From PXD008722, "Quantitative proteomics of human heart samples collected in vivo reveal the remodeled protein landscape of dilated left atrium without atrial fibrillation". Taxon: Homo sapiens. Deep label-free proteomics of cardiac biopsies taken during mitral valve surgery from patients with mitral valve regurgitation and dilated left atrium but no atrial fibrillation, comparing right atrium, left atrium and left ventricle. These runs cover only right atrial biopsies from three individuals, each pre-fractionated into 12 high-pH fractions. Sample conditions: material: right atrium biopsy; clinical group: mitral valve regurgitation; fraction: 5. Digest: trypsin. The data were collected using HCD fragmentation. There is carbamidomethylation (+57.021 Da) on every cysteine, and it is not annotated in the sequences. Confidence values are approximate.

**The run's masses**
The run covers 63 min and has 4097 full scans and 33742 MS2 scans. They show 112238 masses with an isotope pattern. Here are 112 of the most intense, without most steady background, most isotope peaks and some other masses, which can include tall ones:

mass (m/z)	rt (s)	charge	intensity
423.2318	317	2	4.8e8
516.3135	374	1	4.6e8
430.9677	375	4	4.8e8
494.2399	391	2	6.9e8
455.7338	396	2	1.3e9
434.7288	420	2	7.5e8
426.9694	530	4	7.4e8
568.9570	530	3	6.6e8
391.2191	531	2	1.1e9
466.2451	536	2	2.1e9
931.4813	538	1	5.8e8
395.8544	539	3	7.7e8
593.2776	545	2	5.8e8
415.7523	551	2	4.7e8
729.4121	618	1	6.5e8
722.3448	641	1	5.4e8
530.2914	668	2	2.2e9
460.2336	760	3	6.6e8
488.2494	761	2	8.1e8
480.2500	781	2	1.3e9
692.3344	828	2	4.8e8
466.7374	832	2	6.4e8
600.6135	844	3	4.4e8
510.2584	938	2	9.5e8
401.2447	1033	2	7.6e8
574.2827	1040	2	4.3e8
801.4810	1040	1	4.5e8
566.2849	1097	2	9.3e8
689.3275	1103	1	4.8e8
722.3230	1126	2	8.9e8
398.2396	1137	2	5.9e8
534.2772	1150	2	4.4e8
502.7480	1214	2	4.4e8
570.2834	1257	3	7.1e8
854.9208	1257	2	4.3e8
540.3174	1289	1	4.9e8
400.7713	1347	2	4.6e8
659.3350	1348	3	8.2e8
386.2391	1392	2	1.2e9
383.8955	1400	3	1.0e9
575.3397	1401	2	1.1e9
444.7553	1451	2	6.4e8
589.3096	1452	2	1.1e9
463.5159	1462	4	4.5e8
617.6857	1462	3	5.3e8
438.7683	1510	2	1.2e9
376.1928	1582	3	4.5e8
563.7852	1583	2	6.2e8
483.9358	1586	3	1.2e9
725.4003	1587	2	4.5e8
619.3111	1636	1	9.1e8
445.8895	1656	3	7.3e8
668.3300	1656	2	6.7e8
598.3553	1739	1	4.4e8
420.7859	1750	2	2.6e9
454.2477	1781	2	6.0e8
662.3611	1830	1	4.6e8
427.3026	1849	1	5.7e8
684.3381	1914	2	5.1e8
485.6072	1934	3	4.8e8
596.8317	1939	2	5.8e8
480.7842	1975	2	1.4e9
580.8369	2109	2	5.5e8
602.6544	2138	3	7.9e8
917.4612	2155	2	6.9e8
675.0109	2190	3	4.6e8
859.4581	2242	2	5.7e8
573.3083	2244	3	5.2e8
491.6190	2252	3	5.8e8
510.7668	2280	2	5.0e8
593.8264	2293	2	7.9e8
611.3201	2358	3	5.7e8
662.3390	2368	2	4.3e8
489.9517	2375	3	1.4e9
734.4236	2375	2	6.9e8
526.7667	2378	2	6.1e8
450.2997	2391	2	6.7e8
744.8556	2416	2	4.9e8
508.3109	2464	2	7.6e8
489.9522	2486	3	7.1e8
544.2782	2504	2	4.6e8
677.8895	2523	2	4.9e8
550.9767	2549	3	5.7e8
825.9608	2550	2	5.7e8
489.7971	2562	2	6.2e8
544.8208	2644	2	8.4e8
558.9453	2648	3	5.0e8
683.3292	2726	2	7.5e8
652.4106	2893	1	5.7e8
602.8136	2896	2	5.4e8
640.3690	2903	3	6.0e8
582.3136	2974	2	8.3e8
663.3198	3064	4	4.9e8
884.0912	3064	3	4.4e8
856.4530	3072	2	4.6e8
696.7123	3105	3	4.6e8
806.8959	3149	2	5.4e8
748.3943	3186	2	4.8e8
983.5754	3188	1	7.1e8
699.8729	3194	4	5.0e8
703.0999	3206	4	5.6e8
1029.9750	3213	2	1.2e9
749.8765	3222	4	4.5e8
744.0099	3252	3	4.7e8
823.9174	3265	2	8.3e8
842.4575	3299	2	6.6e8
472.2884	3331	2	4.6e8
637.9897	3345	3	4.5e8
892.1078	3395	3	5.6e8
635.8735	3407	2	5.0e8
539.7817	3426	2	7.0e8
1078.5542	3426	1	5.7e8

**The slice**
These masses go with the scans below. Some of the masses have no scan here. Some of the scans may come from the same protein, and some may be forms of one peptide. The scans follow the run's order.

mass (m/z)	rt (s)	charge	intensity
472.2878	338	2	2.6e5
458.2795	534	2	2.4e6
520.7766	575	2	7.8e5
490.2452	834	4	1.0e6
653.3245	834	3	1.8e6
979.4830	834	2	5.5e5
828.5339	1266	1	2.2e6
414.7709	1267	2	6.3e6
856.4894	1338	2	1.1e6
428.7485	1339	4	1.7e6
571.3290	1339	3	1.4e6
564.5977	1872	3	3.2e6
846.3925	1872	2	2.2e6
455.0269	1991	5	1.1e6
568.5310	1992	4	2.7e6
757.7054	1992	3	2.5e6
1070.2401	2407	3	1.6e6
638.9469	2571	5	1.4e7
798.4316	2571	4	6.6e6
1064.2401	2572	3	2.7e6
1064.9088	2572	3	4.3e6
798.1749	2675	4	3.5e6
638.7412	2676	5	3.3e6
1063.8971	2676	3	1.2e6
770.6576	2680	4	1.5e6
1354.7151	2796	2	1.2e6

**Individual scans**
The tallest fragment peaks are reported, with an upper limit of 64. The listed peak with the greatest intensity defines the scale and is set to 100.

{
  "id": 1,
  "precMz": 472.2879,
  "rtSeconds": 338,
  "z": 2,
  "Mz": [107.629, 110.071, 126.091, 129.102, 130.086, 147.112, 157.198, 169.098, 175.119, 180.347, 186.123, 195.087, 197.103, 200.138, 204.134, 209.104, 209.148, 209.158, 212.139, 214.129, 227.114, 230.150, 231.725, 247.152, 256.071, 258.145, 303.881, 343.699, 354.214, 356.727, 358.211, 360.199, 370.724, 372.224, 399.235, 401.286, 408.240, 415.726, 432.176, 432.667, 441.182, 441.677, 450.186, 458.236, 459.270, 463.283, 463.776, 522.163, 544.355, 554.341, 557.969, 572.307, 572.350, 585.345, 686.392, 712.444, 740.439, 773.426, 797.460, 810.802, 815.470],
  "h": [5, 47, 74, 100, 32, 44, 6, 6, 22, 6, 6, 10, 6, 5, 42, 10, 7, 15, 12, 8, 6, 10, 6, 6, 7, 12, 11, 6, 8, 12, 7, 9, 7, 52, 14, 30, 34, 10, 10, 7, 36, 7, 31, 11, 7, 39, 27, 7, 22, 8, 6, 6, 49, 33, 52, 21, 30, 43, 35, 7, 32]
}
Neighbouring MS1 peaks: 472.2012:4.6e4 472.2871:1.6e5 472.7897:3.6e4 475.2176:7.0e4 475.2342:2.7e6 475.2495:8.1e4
Peaks accounted for: y1 +K 147.112, y2 +G 204.134, y4 +PA 372.224, b4 459.270, b5 +L 572.350, b7 +PA 740.439, b7 2+ 370.724, b8 +G 797.460, b8 2+ 399.235, y1-H2O 129.102, y1-NH3 130.086, y2-H2O 186.123, y3-NH3 258.145, y4-H2O 354.214, b2-NH3 227.114, b5-H2O 554.341, a5 544.355, a7 712.444, precursor-H2O 2+ 463.283, precursor-NH3 2+ 463.776
Candidate sequences:
1. SRSKLPAGK (favoured)

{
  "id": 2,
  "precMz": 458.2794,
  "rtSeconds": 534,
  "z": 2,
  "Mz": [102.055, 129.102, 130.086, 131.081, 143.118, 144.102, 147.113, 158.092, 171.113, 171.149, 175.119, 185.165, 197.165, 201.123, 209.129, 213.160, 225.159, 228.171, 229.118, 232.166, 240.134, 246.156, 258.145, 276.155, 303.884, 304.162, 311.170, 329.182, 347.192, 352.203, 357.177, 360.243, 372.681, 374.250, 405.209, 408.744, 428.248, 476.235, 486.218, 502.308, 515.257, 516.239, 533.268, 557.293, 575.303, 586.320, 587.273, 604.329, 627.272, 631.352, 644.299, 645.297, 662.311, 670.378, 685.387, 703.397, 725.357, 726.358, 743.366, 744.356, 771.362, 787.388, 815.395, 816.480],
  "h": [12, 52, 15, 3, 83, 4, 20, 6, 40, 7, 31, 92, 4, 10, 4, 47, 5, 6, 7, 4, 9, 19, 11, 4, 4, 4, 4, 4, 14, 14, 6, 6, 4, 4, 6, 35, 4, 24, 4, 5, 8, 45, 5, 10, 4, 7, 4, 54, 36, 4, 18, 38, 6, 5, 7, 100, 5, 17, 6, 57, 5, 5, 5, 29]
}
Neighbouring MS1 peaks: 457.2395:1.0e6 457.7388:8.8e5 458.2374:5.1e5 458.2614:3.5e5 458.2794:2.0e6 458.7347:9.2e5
Peaks accounted for: y1 +K 147.113, y2 +E 276.155, y3 +A 347.192, y4 +E 476.235, y5 +K 604.329, y6 +V 703.397, y6 2+ 352.203, y7 +L 816.480, y7 2+ 408.744, b2 +VL 213.160, y1-H2O 129.102, y1-NH3 130.086, y2-H2O 258.145, y3-H2O 329.182, y5-H2O 586.320, y6-H2O 685.387, a2 185.165, int(VK) 228.171, int(VKEA) 428.248, E immonium 102.055
Candidate sequences:
1. VLVKEAEK (secure)

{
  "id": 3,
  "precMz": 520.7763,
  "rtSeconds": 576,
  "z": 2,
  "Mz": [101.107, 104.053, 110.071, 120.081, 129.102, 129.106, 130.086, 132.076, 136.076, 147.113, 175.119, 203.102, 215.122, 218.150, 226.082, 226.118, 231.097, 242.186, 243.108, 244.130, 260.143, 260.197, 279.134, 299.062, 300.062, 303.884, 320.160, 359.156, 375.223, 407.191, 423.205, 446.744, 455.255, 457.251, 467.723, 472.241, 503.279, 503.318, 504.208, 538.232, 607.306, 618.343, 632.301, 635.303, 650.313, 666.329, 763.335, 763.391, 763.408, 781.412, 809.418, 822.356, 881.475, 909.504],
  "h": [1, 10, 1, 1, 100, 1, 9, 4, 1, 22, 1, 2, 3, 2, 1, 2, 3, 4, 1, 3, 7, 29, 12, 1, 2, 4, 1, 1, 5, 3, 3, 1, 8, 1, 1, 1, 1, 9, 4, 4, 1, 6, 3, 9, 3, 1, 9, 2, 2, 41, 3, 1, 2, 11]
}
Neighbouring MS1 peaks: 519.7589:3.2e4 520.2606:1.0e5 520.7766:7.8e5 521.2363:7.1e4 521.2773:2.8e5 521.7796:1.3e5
Peaks accounted for: y1 +K 147.113, y2 +I 260.197, y3 +D 375.223, y4 +K 503.318, y5 +D 618.343, y6 +Y 781.412, y7 +K 909.504, y7 2+ 455.255, b2 +MK 260.143, b3 +Y 423.205, b4 +D 538.232, b5 +K 666.329, y1-H2O 129.102, y1-NH3 130.086, y2-H2O 242.186, y6-H2O 763.391, y7-NH3 2+ 446.744, int(DK) 244.130, int(DKD) 359.156, int(KYD) 407.191, int(DKDI) 472.241, K immonium 101.107, M immonium 104.053, Y immonium 136.076
Candidate sequences:
1. MKYDKDIK (secure)

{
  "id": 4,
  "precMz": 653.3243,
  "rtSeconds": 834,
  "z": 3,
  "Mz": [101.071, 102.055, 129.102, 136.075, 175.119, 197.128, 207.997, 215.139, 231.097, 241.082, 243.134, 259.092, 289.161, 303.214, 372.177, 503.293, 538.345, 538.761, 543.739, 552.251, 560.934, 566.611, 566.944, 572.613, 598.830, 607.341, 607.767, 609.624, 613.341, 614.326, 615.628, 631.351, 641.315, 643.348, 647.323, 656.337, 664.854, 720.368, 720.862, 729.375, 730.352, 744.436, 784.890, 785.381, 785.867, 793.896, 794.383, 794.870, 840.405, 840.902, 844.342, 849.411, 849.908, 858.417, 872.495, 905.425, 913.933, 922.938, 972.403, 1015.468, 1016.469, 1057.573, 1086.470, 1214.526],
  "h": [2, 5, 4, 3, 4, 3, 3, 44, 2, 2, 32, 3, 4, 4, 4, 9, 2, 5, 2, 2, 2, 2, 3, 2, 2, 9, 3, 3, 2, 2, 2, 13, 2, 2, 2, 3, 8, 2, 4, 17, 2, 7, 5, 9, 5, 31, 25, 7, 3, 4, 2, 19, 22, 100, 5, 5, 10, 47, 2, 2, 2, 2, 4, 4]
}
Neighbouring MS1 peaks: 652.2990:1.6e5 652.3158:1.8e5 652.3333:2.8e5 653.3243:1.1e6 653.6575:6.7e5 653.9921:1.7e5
Peaks accounted for: y2 +RK 303.214, y4 +AE 503.293, y5 +Q 631.351, y6 +L 744.436, y7 +Q 872.495, y9 +GQ 1057.573, y10 2+ +R 607.341, y11 2+ +D 664.854, y12 2+ +E 729.375, y13 2+ +E 793.896, y14 2+ +E 858.417, y14 3+ 572.613, y15 2+ +E 922.938, y15 3+ 615.628, b2 +LE 243.134, b3 +E 372.177, b9 1086.470, b9 2+ 543.739, b10 +Q 1214.526, b10 2+ 607.767, y1-H2O 129.102, y5-H2O 613.341, y5-NH3 614.326, y10-NH3 2+ 598.830, y11-NH3 2+ 656.337, y12-H2O 2+ 720.368, y12-NH3 2+ 720.862, y13-H2O 2+ 784.890, y13-NH3 2+ 785.381, y14-H2O 2+ 849.411, y14-NH3 2+ 849.908, y15-H2O 2+ 913.933, a2 215.139, precursor-H2O 3+ 647.323, int(EE-CO) 231.097, int(EE-H2O) 241.082, int(EE) 259.092, Q immonium 101.071, E immonium 102.055
Candidate sequences:
1. LEEEEDRGQQLQAERK (secure)

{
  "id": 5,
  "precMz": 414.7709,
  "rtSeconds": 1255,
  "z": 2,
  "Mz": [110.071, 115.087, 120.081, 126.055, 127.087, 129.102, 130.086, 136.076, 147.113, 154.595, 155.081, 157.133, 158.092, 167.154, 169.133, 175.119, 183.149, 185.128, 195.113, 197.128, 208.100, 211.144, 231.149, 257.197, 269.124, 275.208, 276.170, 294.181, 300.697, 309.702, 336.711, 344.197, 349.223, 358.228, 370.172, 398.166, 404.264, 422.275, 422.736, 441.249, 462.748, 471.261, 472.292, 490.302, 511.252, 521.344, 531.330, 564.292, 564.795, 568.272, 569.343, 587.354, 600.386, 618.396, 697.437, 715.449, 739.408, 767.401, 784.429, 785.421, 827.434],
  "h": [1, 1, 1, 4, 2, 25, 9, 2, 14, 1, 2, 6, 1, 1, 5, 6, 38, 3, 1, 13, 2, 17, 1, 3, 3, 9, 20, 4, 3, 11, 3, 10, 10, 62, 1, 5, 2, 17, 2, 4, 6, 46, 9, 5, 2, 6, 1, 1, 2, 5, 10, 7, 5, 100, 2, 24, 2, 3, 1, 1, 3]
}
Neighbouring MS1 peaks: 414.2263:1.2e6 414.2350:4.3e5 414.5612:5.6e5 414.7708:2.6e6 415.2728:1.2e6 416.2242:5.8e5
Peaks accounted for: y1 +K 147.113, y2 +K 275.208, y3 +F 422.275, y4 +V 521.344, y5 +P 618.396, y5 2+ 309.702, y6 +P 715.449, y6 2+ 358.228, b2 +LP 211.144, y1-H2O 129.102, y1-NH3 130.086, y2-H2O 257.197, y3-H2O 404.264, a2 183.149, int(PV-CO) 169.133, int(PP) 195.113, int(PV) 197.128, int(FK) 276.170, int(PPV) 294.181, int(PVF) 344.197, int(PPVF) 441.249, int(PVFK) 472.292, int(PPVFK) 569.343, F immonium 120.081
Candidate sequences:
1. LPPVFKK (secure)

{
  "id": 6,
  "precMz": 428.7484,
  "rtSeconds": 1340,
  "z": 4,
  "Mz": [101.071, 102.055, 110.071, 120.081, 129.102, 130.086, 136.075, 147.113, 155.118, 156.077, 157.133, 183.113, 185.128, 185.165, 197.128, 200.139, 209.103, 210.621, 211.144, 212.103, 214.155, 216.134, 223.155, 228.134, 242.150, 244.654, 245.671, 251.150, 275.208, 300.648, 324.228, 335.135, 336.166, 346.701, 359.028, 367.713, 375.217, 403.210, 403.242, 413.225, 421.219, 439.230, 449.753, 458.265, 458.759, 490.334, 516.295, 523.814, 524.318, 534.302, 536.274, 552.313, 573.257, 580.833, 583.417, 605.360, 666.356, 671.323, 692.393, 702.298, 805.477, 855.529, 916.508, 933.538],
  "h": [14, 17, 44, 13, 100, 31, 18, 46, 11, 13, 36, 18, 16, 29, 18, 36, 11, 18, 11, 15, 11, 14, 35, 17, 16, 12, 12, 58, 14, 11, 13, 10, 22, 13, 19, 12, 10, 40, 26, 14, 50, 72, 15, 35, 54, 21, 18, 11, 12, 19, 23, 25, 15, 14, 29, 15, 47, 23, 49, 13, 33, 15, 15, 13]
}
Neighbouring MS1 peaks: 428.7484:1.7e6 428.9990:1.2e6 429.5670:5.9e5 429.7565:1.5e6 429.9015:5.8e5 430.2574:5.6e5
Peaks accounted for: y1 +K 147.113, y2 +K 275.208, y4 +SK 490.334, y4 2+ 245.671, y5 +D 605.360, y6 +S 692.393, y6 2+ 346.701, y7 +L 805.477, y7 2+ 403.242, y8 +Q 933.538, y9 2+ +I 523.814, y10 2+ +N 580.833, b2 +HI 251.150, b4 +ST 439.230, b5 +L 552.313, b6 +N 666.356, y1-H2O 129.102, y1-NH3 130.086, y8-NH3 916.508, y8-H2O 2+ 458.265, y8-NH3 2+ 458.759, b4-H2O 421.219, b5-H2O 534.302, a2 223.155, a5 524.318, int(LN-CO) 200.139, int(IQ-CO) 214.155, int(SK) 216.134, int(LN) 228.134, int(IQ) 242.150, Q immonium 101.071, H immonium 110.071
Candidate sequences:
1. HISTLNIQLSDSKKK (secure)

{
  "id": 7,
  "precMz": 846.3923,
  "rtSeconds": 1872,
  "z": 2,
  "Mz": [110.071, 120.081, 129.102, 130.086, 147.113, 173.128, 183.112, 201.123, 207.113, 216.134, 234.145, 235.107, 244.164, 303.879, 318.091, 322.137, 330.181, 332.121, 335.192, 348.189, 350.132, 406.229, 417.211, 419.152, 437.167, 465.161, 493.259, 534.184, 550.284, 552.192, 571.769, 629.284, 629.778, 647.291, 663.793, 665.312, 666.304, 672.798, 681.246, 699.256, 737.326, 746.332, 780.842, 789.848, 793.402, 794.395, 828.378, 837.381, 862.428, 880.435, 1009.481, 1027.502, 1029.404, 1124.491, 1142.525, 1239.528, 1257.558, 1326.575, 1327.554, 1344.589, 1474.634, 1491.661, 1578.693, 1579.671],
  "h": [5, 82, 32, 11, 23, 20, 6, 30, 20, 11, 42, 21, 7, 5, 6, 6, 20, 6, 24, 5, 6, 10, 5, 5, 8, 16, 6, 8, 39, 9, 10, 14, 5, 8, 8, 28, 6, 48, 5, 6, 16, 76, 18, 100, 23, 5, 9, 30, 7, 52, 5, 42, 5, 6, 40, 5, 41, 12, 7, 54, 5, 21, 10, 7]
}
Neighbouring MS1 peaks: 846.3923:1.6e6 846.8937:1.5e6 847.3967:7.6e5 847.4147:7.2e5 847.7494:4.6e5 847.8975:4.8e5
Peaks accounted for: y1 +K 147.113, y2 +S 234.145, y3 +T 335.192, y4 +A 406.229, y5 +S 493.259, y6 +G 550.284, y7 +N[Deamidated] 665.312, y8 +K 793.402, y9 +S 880.435, y10 +F 1027.502, y11 +D 1142.525, y11 2+ 571.769, y12 +D 1257.558, y12 2+ 629.284, y13 +S 1344.589, y13 2+ 672.798, y14 +F 1491.661, y14 2+ 746.332, y15 +S 1578.693, y15 2+ 789.848, b2 +IS 201.123, b3 +F 348.189, y1-H2O 129.102, y1-NH3 130.086, y2-H2O 216.134, y9-H2O 862.428, y13-H2O 1326.575, y13-NH3 1327.554, y13-H2O 2+ 663.793, y14-NH3 1474.634, y14-H2O 2+ 737.326, y15-H2O 2+ 780.842, b2-H2O 183.112, b3-H2O 330.181, b4-H2O 417.211, b10-H2O 1124.491, a2 173.128, precursor-H2O 2+ 837.381, int(SF-CO) 207.113, int(SF) 235.107, int(SDD) 318.091, int(SFS) 322.137, int(FSD-H2O) 332.121, int(FSD) 350.132, int(SFSD) 437.167, int(FSDD) 465.161, F immonium 120.081
Candidate sequences:
1. ISFSDDFSKN[Deamidated]GSATSK (secure)

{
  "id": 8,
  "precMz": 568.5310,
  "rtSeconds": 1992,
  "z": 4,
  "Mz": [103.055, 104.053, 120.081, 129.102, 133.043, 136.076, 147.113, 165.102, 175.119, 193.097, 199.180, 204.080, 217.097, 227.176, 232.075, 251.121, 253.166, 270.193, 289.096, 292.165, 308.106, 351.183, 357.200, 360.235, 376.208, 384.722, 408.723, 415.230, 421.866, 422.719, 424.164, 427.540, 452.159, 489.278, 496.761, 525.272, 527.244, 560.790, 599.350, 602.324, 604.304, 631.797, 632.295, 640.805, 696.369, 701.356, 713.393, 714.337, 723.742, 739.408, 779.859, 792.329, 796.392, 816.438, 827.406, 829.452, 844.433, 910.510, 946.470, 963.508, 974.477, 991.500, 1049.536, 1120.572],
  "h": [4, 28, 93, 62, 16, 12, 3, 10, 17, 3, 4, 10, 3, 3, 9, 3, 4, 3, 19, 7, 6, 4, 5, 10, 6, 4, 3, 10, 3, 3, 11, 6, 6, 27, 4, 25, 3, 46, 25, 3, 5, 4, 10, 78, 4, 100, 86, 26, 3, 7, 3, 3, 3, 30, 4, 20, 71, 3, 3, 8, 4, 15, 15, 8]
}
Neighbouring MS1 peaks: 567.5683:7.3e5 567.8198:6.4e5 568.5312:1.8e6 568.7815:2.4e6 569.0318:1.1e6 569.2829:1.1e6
Peaks accounted for: y1 +R 175.119, y3 +GK 360.235, y4 +E 489.278, y5 +D 604.304, y6 +P 701.356, y6 2+ 351.183, y7 +K 829.452, y7 2+ 415.230, y8 2+ +Y 496.761, y9 +G 1049.536, y9 2+ 525.272, y10 +A 1120.572, y10 2+ 560.790, y11 2+ +C 640.805, y11 3+ 427.540, y12 2+ +F 714.337, y13 2+ +M 779.859, b2 +IR 270.193, b5 +ITD 599.350, b6 +N 713.393, b6 2+ 357.200, b7 +M 844.433, b7 2+ 422.719, b8 +F 991.500, y11-NH3 2+ 632.295, b2-NH3 253.166, b6-NH3 696.369, b7-NH3 827.406, b8-NH3 974.477, a7 816.438, a8 963.508, int(CA-CO) 204.080, int(CA) 232.075, int(CAG) 289.096, int(YK) 292.165, int(FC) 308.106, int(CAGY) 452.159, int(PDEGK) 527.244, M immonium 104.053, F immonium 120.081, C(cam) immonium 133.043, Y immonium 136.076
Candidate sequences:
1. IRITDNMFCAGYKPDEGKR (secure)

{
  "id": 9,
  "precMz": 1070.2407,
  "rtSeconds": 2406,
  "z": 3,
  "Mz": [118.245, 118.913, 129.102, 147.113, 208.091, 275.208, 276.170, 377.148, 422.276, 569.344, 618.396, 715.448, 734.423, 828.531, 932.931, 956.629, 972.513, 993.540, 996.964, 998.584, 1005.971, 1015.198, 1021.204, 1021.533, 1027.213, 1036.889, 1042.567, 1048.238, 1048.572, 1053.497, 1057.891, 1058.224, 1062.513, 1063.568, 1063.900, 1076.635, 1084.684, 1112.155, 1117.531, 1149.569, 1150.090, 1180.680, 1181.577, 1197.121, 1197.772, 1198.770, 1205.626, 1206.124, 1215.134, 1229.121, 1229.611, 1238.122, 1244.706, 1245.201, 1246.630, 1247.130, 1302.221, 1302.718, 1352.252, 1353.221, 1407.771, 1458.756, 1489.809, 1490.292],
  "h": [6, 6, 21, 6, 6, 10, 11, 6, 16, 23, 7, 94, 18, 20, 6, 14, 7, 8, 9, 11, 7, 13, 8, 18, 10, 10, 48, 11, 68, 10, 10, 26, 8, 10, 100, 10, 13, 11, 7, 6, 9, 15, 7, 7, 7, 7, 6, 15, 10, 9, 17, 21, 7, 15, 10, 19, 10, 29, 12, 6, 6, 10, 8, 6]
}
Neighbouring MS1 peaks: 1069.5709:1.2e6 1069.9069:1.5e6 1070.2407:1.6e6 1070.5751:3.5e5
Peaks accounted for: y1 +K 147.113, y2 +K 275.208, y3 +F 422.276, y5 +PV 618.396, y6 +P 715.448, y7 +L 828.531, y8 +K 956.629, y9 +Q 1084.684, y10 +L 1197.772, y17 2+ 998.584, y18 2+ +R 1076.635, y19 2+ +A 1112.155, y20 2+ +H 1180.680, y21 2+ +E 1245.201, y22 2+ +D 1302.718, y23 2+ +V 1352.252, y25 2+ +M[Oxidation]Q 1489.809, y26 3+ +T 1027.213, b3 +QTM[Oxidation] 377.148, b17 2+ 1005.971, b18 2+ +L 1062.513, b21 2+ +QKL 1247.130, y1-H2O 129.102, y24-NH3 2+ 1407.771, b16-H2O 2+ 932.931, b17-H2O 2+ 996.964, b18-H2O 2+ 1053.497, b19-H2O 2+ 1117.531, b20-H2O 2+ 1181.577, b21-H2O 2+ 1238.122, b25-NH3 2+ 1458.756, precursor-CH4SO 3+ 1048.572, precursor-H2O 3+ 1063.900, int(FK) 276.170, int(PPVFK) 569.344, y10 isotope 1198.770
Candidate sequences:
1. QTM[Oxidation]QVDEHARPQ[Deamidated]TTLEQLQKLPPVFKK via the M+1 peak (uncertain)
2. QTM[Oxidation]QVDEHARPQTTLEQ[Deamidated]LQKLPPVFKK via the M+1 peak (uncertain)

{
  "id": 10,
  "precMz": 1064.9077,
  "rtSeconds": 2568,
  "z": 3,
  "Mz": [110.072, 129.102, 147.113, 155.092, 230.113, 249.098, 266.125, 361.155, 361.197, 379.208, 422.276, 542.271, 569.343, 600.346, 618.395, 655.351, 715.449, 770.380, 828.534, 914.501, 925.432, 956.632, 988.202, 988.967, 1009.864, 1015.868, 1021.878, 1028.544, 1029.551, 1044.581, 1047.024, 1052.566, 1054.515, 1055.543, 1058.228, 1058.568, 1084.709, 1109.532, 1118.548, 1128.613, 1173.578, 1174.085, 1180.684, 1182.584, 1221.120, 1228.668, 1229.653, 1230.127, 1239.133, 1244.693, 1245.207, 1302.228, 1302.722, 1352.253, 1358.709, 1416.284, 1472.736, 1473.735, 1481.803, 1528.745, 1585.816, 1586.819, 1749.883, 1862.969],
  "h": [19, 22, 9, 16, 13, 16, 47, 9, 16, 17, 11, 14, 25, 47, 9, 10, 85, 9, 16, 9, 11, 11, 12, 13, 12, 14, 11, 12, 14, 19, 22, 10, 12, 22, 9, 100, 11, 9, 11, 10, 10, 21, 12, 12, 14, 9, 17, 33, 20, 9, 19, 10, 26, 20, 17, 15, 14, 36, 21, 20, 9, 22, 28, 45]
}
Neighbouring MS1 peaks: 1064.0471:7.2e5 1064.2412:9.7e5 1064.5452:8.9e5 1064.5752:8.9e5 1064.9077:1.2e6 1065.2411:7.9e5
Peaks accounted for: y1 +K 147.113, y3 +FK 422.276, y5 +PV 618.395, y6 +P 715.449, y7 +L 828.534, y8 +K 956.632, y9 +Q 1084.709, y20 2+ 1180.684, y21 2+ +E 1245.207, y22 2+ +D 1302.722, y23 2+ +V 1352.253, y24 2+ +Q 1416.284, y25 2+ +M 1481.803, y25 3+ 988.202, b2 +QT 230.113, b3 +M 361.155, b18 2+ 1054.515, b19 2+ +Q 1118.548, b20 2+ +K 1182.584, b21 2+ +L 1239.133, y1-H2O 129.102, b17-H2O 2+ 988.967, b19-H2O 2+ 1109.532, b20-H2O 2+ 1173.578, b20-NH3 2+ 1174.085, b21-H2O 2+ 1230.127, precursor-H2O 3+ 1058.568, int(PPVFK) 569.343, H immonium 110.072
Candidate sequences:
1. QTMQVDEHARPQTTLEQ[Deamidated]LQKLPPVFKK via the M+1 peak (uncertain)
2. QTMQVDEHARPQ[Deamidated]TTLEQLQKLPPVFKK via the M+1 peak (uncertain)
3. QTMQVDEHARPQTTLEQLQ[Deamidated]KLPPVFKK via the M+1 peak (outside chance)

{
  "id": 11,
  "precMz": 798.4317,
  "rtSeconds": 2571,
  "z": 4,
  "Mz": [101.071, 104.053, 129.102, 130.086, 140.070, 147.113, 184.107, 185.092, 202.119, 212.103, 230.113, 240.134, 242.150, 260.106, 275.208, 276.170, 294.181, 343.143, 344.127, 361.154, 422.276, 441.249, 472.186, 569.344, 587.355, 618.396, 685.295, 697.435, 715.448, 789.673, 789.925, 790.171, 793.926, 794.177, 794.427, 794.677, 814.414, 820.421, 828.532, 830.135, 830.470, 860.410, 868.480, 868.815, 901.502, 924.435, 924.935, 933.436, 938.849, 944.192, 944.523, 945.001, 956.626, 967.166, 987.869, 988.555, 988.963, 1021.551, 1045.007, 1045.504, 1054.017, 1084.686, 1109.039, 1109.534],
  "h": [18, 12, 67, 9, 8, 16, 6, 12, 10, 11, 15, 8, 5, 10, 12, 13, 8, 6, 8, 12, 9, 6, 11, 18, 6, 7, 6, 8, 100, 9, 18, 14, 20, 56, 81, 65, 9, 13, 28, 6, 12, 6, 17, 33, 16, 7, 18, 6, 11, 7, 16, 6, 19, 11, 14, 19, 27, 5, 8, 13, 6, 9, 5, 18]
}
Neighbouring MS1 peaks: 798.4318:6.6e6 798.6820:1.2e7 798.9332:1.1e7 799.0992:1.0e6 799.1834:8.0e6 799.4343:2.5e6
Against scan 5, this peptide measures about 2362.17 Da heavier. The peaks in common include scan 5's y1, y2, y3, y5 and y6.
Peaks accounted for: y1 +K 147.113, y2 +K 275.208, y3 +F 422.276, y5 +PV 618.396, y6 +P 715.448, y7 +L 828.532, y8 +K 956.626, y9 +Q 1084.686, y21 3+ 830.135, y22 3+ +D 868.480, y23 3+ +V 901.502, y24 3+ +Q 944.192, y25 3+ +M 987.869, y26 3+ +T 1021.551, b2 +QT 230.113, b3 +M 361.154, b16 2+ 933.436, b18 2+ +QL 1054.017, y1-H2O 129.102, y1-NH3 130.086, b2-H2O 212.103, b3-H2O 343.143, b3-NH3 344.127, b4-NH3 472.186, b6-H2O 685.295, b15-NH3 2+ 860.410, b16-H2O 2+ 924.435, b16-NH3 2+ 924.935, b17-NH3 2+ 988.963, b18-H2O 2+ 1045.007, b18-NH3 2+ 1045.504, b19-H2O 2+ 1109.039, b19-NH3 2+ 1109.534, a1 101.071, a2 202.119, precursor-H2O 4+ 793.926, precursor-NH3 4+ 794.177, int(QL) 242.150, int(MQ) 260.106, int(FK) 276.170, int(PPV) 294.181, int(PPVF) 441.249, int(PPVFK) 569.344, M immonium 104.053, precursor-NH3 4+ isotope 794.427, precursor-NH3 4+ 2nd isotope 794.677, y21 3+ isotope 830.470, y22 3+ isotope 868.815, y24 3+ isotope 944.523
Candidate sequences:
1. QTMQVDEHARPQTTLEQLQKLPPVFKK (secure)

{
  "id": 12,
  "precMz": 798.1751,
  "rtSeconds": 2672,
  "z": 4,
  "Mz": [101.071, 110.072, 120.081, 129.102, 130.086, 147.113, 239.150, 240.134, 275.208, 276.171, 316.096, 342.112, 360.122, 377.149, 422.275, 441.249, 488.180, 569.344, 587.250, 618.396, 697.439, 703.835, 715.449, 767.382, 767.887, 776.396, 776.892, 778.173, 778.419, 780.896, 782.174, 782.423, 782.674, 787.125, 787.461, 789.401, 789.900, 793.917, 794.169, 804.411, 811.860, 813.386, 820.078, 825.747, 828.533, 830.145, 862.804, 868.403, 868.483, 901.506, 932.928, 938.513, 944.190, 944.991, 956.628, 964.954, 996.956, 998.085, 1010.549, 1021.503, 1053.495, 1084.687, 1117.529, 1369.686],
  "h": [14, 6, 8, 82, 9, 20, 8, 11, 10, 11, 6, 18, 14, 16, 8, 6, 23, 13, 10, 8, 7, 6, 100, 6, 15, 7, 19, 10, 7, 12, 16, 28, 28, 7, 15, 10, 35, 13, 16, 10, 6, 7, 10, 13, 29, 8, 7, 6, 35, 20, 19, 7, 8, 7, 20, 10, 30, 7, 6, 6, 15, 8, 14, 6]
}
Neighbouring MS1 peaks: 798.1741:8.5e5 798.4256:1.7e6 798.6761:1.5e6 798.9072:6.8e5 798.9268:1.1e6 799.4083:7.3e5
Against scan 11, this peptide measures about 1.03 Da lighter. The peaks in common include scan 11's y6, y7, y8, y9, y21 3+, y22 3+, y23 3+ and y24 3+. Shifted by that mass, divided by the ion's charge: that scan's b3 to 360.122, b16 2+ to 932.928, b18 2+ to 1053.495.
Peaks accounted for: y1 +K 147.113, y2 +K 275.208, y3 +F 422.275, y5 +PV 618.396, y6 +P 715.449, y7 +L 828.533, y8 +K 956.628, y9 +Q 1084.687, y17 2+ 998.085, y20 3+ +HAR 787.125, y21 3+ +E 830.145, y22 3+ +D 868.483, y23 3+ +V 901.506, y24 3+ +Q 944.190, b3 +[Gln->pyro-Glu]-QTM[Oxidation] 360.122, b4 +Q 488.180, b5 +V 587.250, b14 2+ 811.860, b15 2+ +L 868.403, b16 2+ +E 932.928, b17 2+ +Q 996.956, b18 2+ +L 1053.495, b19 2+ +Q 1117.529, b21 3+ +KL 825.747, y1-H2O 129.102, y1-NH3 130.086, b3-H2O 342.112, precursor-CH4SO 4+ 782.174, precursor-NH3 4+ 793.917, int(FK) 276.171, int(TM[Oxidation]Q) 377.149, int(PPVF) 441.249, int(PPVFK) 569.344, Q immonium 101.071, H immonium 110.072, F immonium 120.081, precursor-CH4SO 4+ isotope 782.423, precursor-CH4SO 4+ 2nd isotope 782.674, y20 3+ isotope 787.461, precursor-NH3 4+ isotope 794.169
Candidate sequences:
1. [Gln->pyro-Glu]-QTM[Oxidation]QVDEHARPQTTLEQLQKLPPVFKK (secure)

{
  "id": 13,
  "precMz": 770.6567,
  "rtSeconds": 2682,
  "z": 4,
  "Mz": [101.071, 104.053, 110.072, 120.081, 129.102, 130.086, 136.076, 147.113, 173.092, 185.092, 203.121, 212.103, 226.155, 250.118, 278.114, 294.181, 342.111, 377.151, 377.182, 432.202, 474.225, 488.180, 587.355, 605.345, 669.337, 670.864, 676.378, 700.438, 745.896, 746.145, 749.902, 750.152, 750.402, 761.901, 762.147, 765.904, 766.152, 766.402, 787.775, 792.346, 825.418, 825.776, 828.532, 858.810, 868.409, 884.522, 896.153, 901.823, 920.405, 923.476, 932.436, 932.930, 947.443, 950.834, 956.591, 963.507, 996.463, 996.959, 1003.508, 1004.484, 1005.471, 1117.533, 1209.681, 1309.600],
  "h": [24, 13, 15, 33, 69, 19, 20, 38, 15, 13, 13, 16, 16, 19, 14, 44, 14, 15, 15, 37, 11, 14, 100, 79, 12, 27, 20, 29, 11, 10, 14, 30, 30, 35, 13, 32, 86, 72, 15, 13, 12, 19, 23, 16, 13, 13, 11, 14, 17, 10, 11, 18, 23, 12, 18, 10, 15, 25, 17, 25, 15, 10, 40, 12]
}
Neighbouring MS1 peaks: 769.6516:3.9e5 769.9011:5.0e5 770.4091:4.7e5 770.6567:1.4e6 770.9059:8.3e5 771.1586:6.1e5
Peaks accounted for: y1 +K 147.113, y2 +F 294.181, y5 +PPV 587.355, y6 +L 700.438, y7 +K 828.532, y8 +Q 956.591, y21 3+ 825.776, y22 3+ +V 858.810, b3 +QTM[Oxidation] 377.151, b11 1309.600, b17 2+ 1005.471, y1-H2O 129.102, y1-NH3 130.086, b2-H2O 212.103, b4-NH3 488.180, b15-NH3 2+ 868.409, b16-H2O 2+ 932.436, b16-NH3 2+ 932.930, b17-H2O 2+ 996.463, b17-NH3 2+ 996.959, b19-NH3 2+ 1117.533, a1 101.071, precursor-H2O 4+ 765.904, precursor-NH3 4+ 766.152, M immonium 104.053, H immonium 110.072, F immonium 120.081, precursor-NH3 4+ isotope 766.402
Candidate sequences:
1. QTM[Oxidation]QVDEHARPQTTLEQLQKLPPVFK via the M+1 peak (probable)

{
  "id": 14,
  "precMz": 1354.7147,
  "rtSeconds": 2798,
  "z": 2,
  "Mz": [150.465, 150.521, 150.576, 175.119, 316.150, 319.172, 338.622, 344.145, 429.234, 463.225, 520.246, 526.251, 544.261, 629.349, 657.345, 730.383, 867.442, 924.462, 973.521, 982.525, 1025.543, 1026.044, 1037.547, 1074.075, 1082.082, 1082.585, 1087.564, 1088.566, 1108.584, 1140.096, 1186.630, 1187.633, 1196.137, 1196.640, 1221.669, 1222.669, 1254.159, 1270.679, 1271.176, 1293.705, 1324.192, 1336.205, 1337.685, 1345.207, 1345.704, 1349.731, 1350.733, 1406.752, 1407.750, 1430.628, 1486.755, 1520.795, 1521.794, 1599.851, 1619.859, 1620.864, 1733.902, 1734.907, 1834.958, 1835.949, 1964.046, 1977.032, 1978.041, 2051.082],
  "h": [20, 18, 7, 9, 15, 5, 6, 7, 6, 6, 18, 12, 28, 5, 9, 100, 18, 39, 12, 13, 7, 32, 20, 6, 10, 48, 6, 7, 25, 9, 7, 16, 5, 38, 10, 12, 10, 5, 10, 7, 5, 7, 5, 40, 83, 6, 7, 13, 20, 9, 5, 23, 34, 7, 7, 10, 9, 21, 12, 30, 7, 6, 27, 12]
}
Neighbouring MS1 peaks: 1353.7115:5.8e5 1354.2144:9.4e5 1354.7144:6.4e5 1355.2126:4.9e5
Peaks accounted for: y1 +R 175.119, y3 +GS 319.172, y5 +GS 463.225, y6 +G 520.246, y8 +PL 730.383, y9 +H 867.442, y10 +G 924.462, y11 +L 1037.547, y12 +A 1108.584, y13 +I 1221.669, y15 +GA 1349.731, y16 +G 1406.752, y17 +N 1520.795, y18 +V 1619.859, y19 +N 1733.902, y20 +T 1834.958, y22 2+ +SK 1025.543, y23 2+ +I 1082.082, y25 2+ +LD 1196.137, b3 +SLD 316.150, b4 +L 429.234, b5 +D 544.261, b6 +I 657.345, b9 +SKT 973.521, b10 +N 1087.564, b11 +V 1186.630, b20 1977.032, y25-NH3 2+ 1187.633, b5-H2O 526.251, a6 629.349, precursor-NH3 2+ 1345.207, int(DLD) 344.145, y22 2+ isotope 1026.044, y23 2+ isotope 1082.585, b10 isotope 1088.566, y25 2+ isotope 1196.640, y13 isotope 1222.669, precursor-NH3 2+ isotope 1345.704, y15 isotope 1350.733, y16 isotope 1407.750, y17 isotope 1521.794, y18 isotope 1620.864, y19 isotope 1734.907, y20 isotope 1835.949, b20 isotope 1978.041
Candidate sequences:
1. SLDLDISKTNVNGGAIALGHPLGGSGSR via the M+2 peak (probable)
2. SLDLDISKTNVN[Deamidated]GGAIALGHPLGGSGSR via the M+1 peak (outside chance)

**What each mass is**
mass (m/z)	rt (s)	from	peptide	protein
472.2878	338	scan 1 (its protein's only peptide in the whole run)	SRSKLPAGK (uncertain)	DYNC1LI1, if the peptide is right (rests on one peptide)
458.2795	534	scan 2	VLVKEAEK	RTN4
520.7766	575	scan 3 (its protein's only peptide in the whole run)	MKYDKDIK	SEC62 (rests on one peptide)
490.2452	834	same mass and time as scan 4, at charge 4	LEEEEDRGQQLQAERK	MYH11
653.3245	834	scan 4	LEEEEDRGQQLQAERK	MYH11
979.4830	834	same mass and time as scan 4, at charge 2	LEEEEDRGQQLQAERK	MYH11
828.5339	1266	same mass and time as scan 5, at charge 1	LPPVFKK	ACAA2
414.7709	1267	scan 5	LPPVFKK	ACAA2
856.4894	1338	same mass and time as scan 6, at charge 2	HISTLNIQLSDSKKK	MYH11
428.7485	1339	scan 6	HISTLNIQLSDSKKK	MYH11
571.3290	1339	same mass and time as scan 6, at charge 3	HISTLNIQLSDSKKK	MYH11
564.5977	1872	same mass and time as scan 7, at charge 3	ISFSDDFSKN[Deamidated]GSATSK	RTN4
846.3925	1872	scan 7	ISFSDDFSKN[Deamidated]GSATSK	RTN4
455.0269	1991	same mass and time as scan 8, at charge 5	IRITDNMFCAGYKPDEGKR	F2
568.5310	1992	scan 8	IRITDNMFCAGYKPDEGKR	F2
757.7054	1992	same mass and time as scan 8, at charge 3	IRITDNMFCAGYKPDEGKR	F2
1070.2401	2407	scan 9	QTM[Oxidation]QVDEHARPQ[Deamidated]TTLEQLQKLPPVFKK via the M+1 peak (uncertain)	ACAA2
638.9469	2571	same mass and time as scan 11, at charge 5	QTMQVDEHARPQTTLEQLQKLPPVFKK	ACAA2
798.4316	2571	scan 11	QTMQVDEHARPQTTLEQLQKLPPVFKK	ACAA2
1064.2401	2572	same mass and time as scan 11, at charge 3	QTMQVDEHARPQTTLEQLQKLPPVFKK	ACAA2
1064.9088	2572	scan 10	QTMQVDEHARPQTTLEQ[Deamidated]LQKLPPVFKK via the M+1 peak (uncertain)	ACAA2
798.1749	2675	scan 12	[Gln->pyro-Glu]-QTM[Oxidation]QVDEHARPQTTLEQLQKLPPVFKK	ACAA2
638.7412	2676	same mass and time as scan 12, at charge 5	[Gln->pyro-Glu]-QTM[Oxidation]QVDEHARPQTTLEQLQKLPPVFKK	ACAA2
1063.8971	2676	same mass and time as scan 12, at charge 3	[Gln->pyro-Glu]-QTM[Oxidation]QVDEHARPQTTLEQLQKLPPVFKK	ACAA2
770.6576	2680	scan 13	QTM[Oxidation]QVDEHARPQTTLEQLQKLPPVFK via the M+1 peak	ACAA2
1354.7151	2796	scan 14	SLDLDISKTNVNGGAIALGHPLGGSGSR via the M+2 peak	ACAA2

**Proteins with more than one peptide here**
- Scans 2 and 7: 2 peptides of Reticulon-4 (RTN4, Q9NQC3). These scans cover residues 932-947 and 972-979 of its 1192 residues.
- Scans 4 and 6: 2 peptides of Myosin-11 (MYH11, P35749). These scans cover residues 931-946 and 1365-1379 of its 1972 residues.
- Scans 5, 9, 10, 11, 12, 13 and 14: 4 peptides of 3-ketoacyl-CoA thiolase, mitochondrial (ACAA2, P42765). These scans cover residues 215-241 and 333-360 of its 397 residues.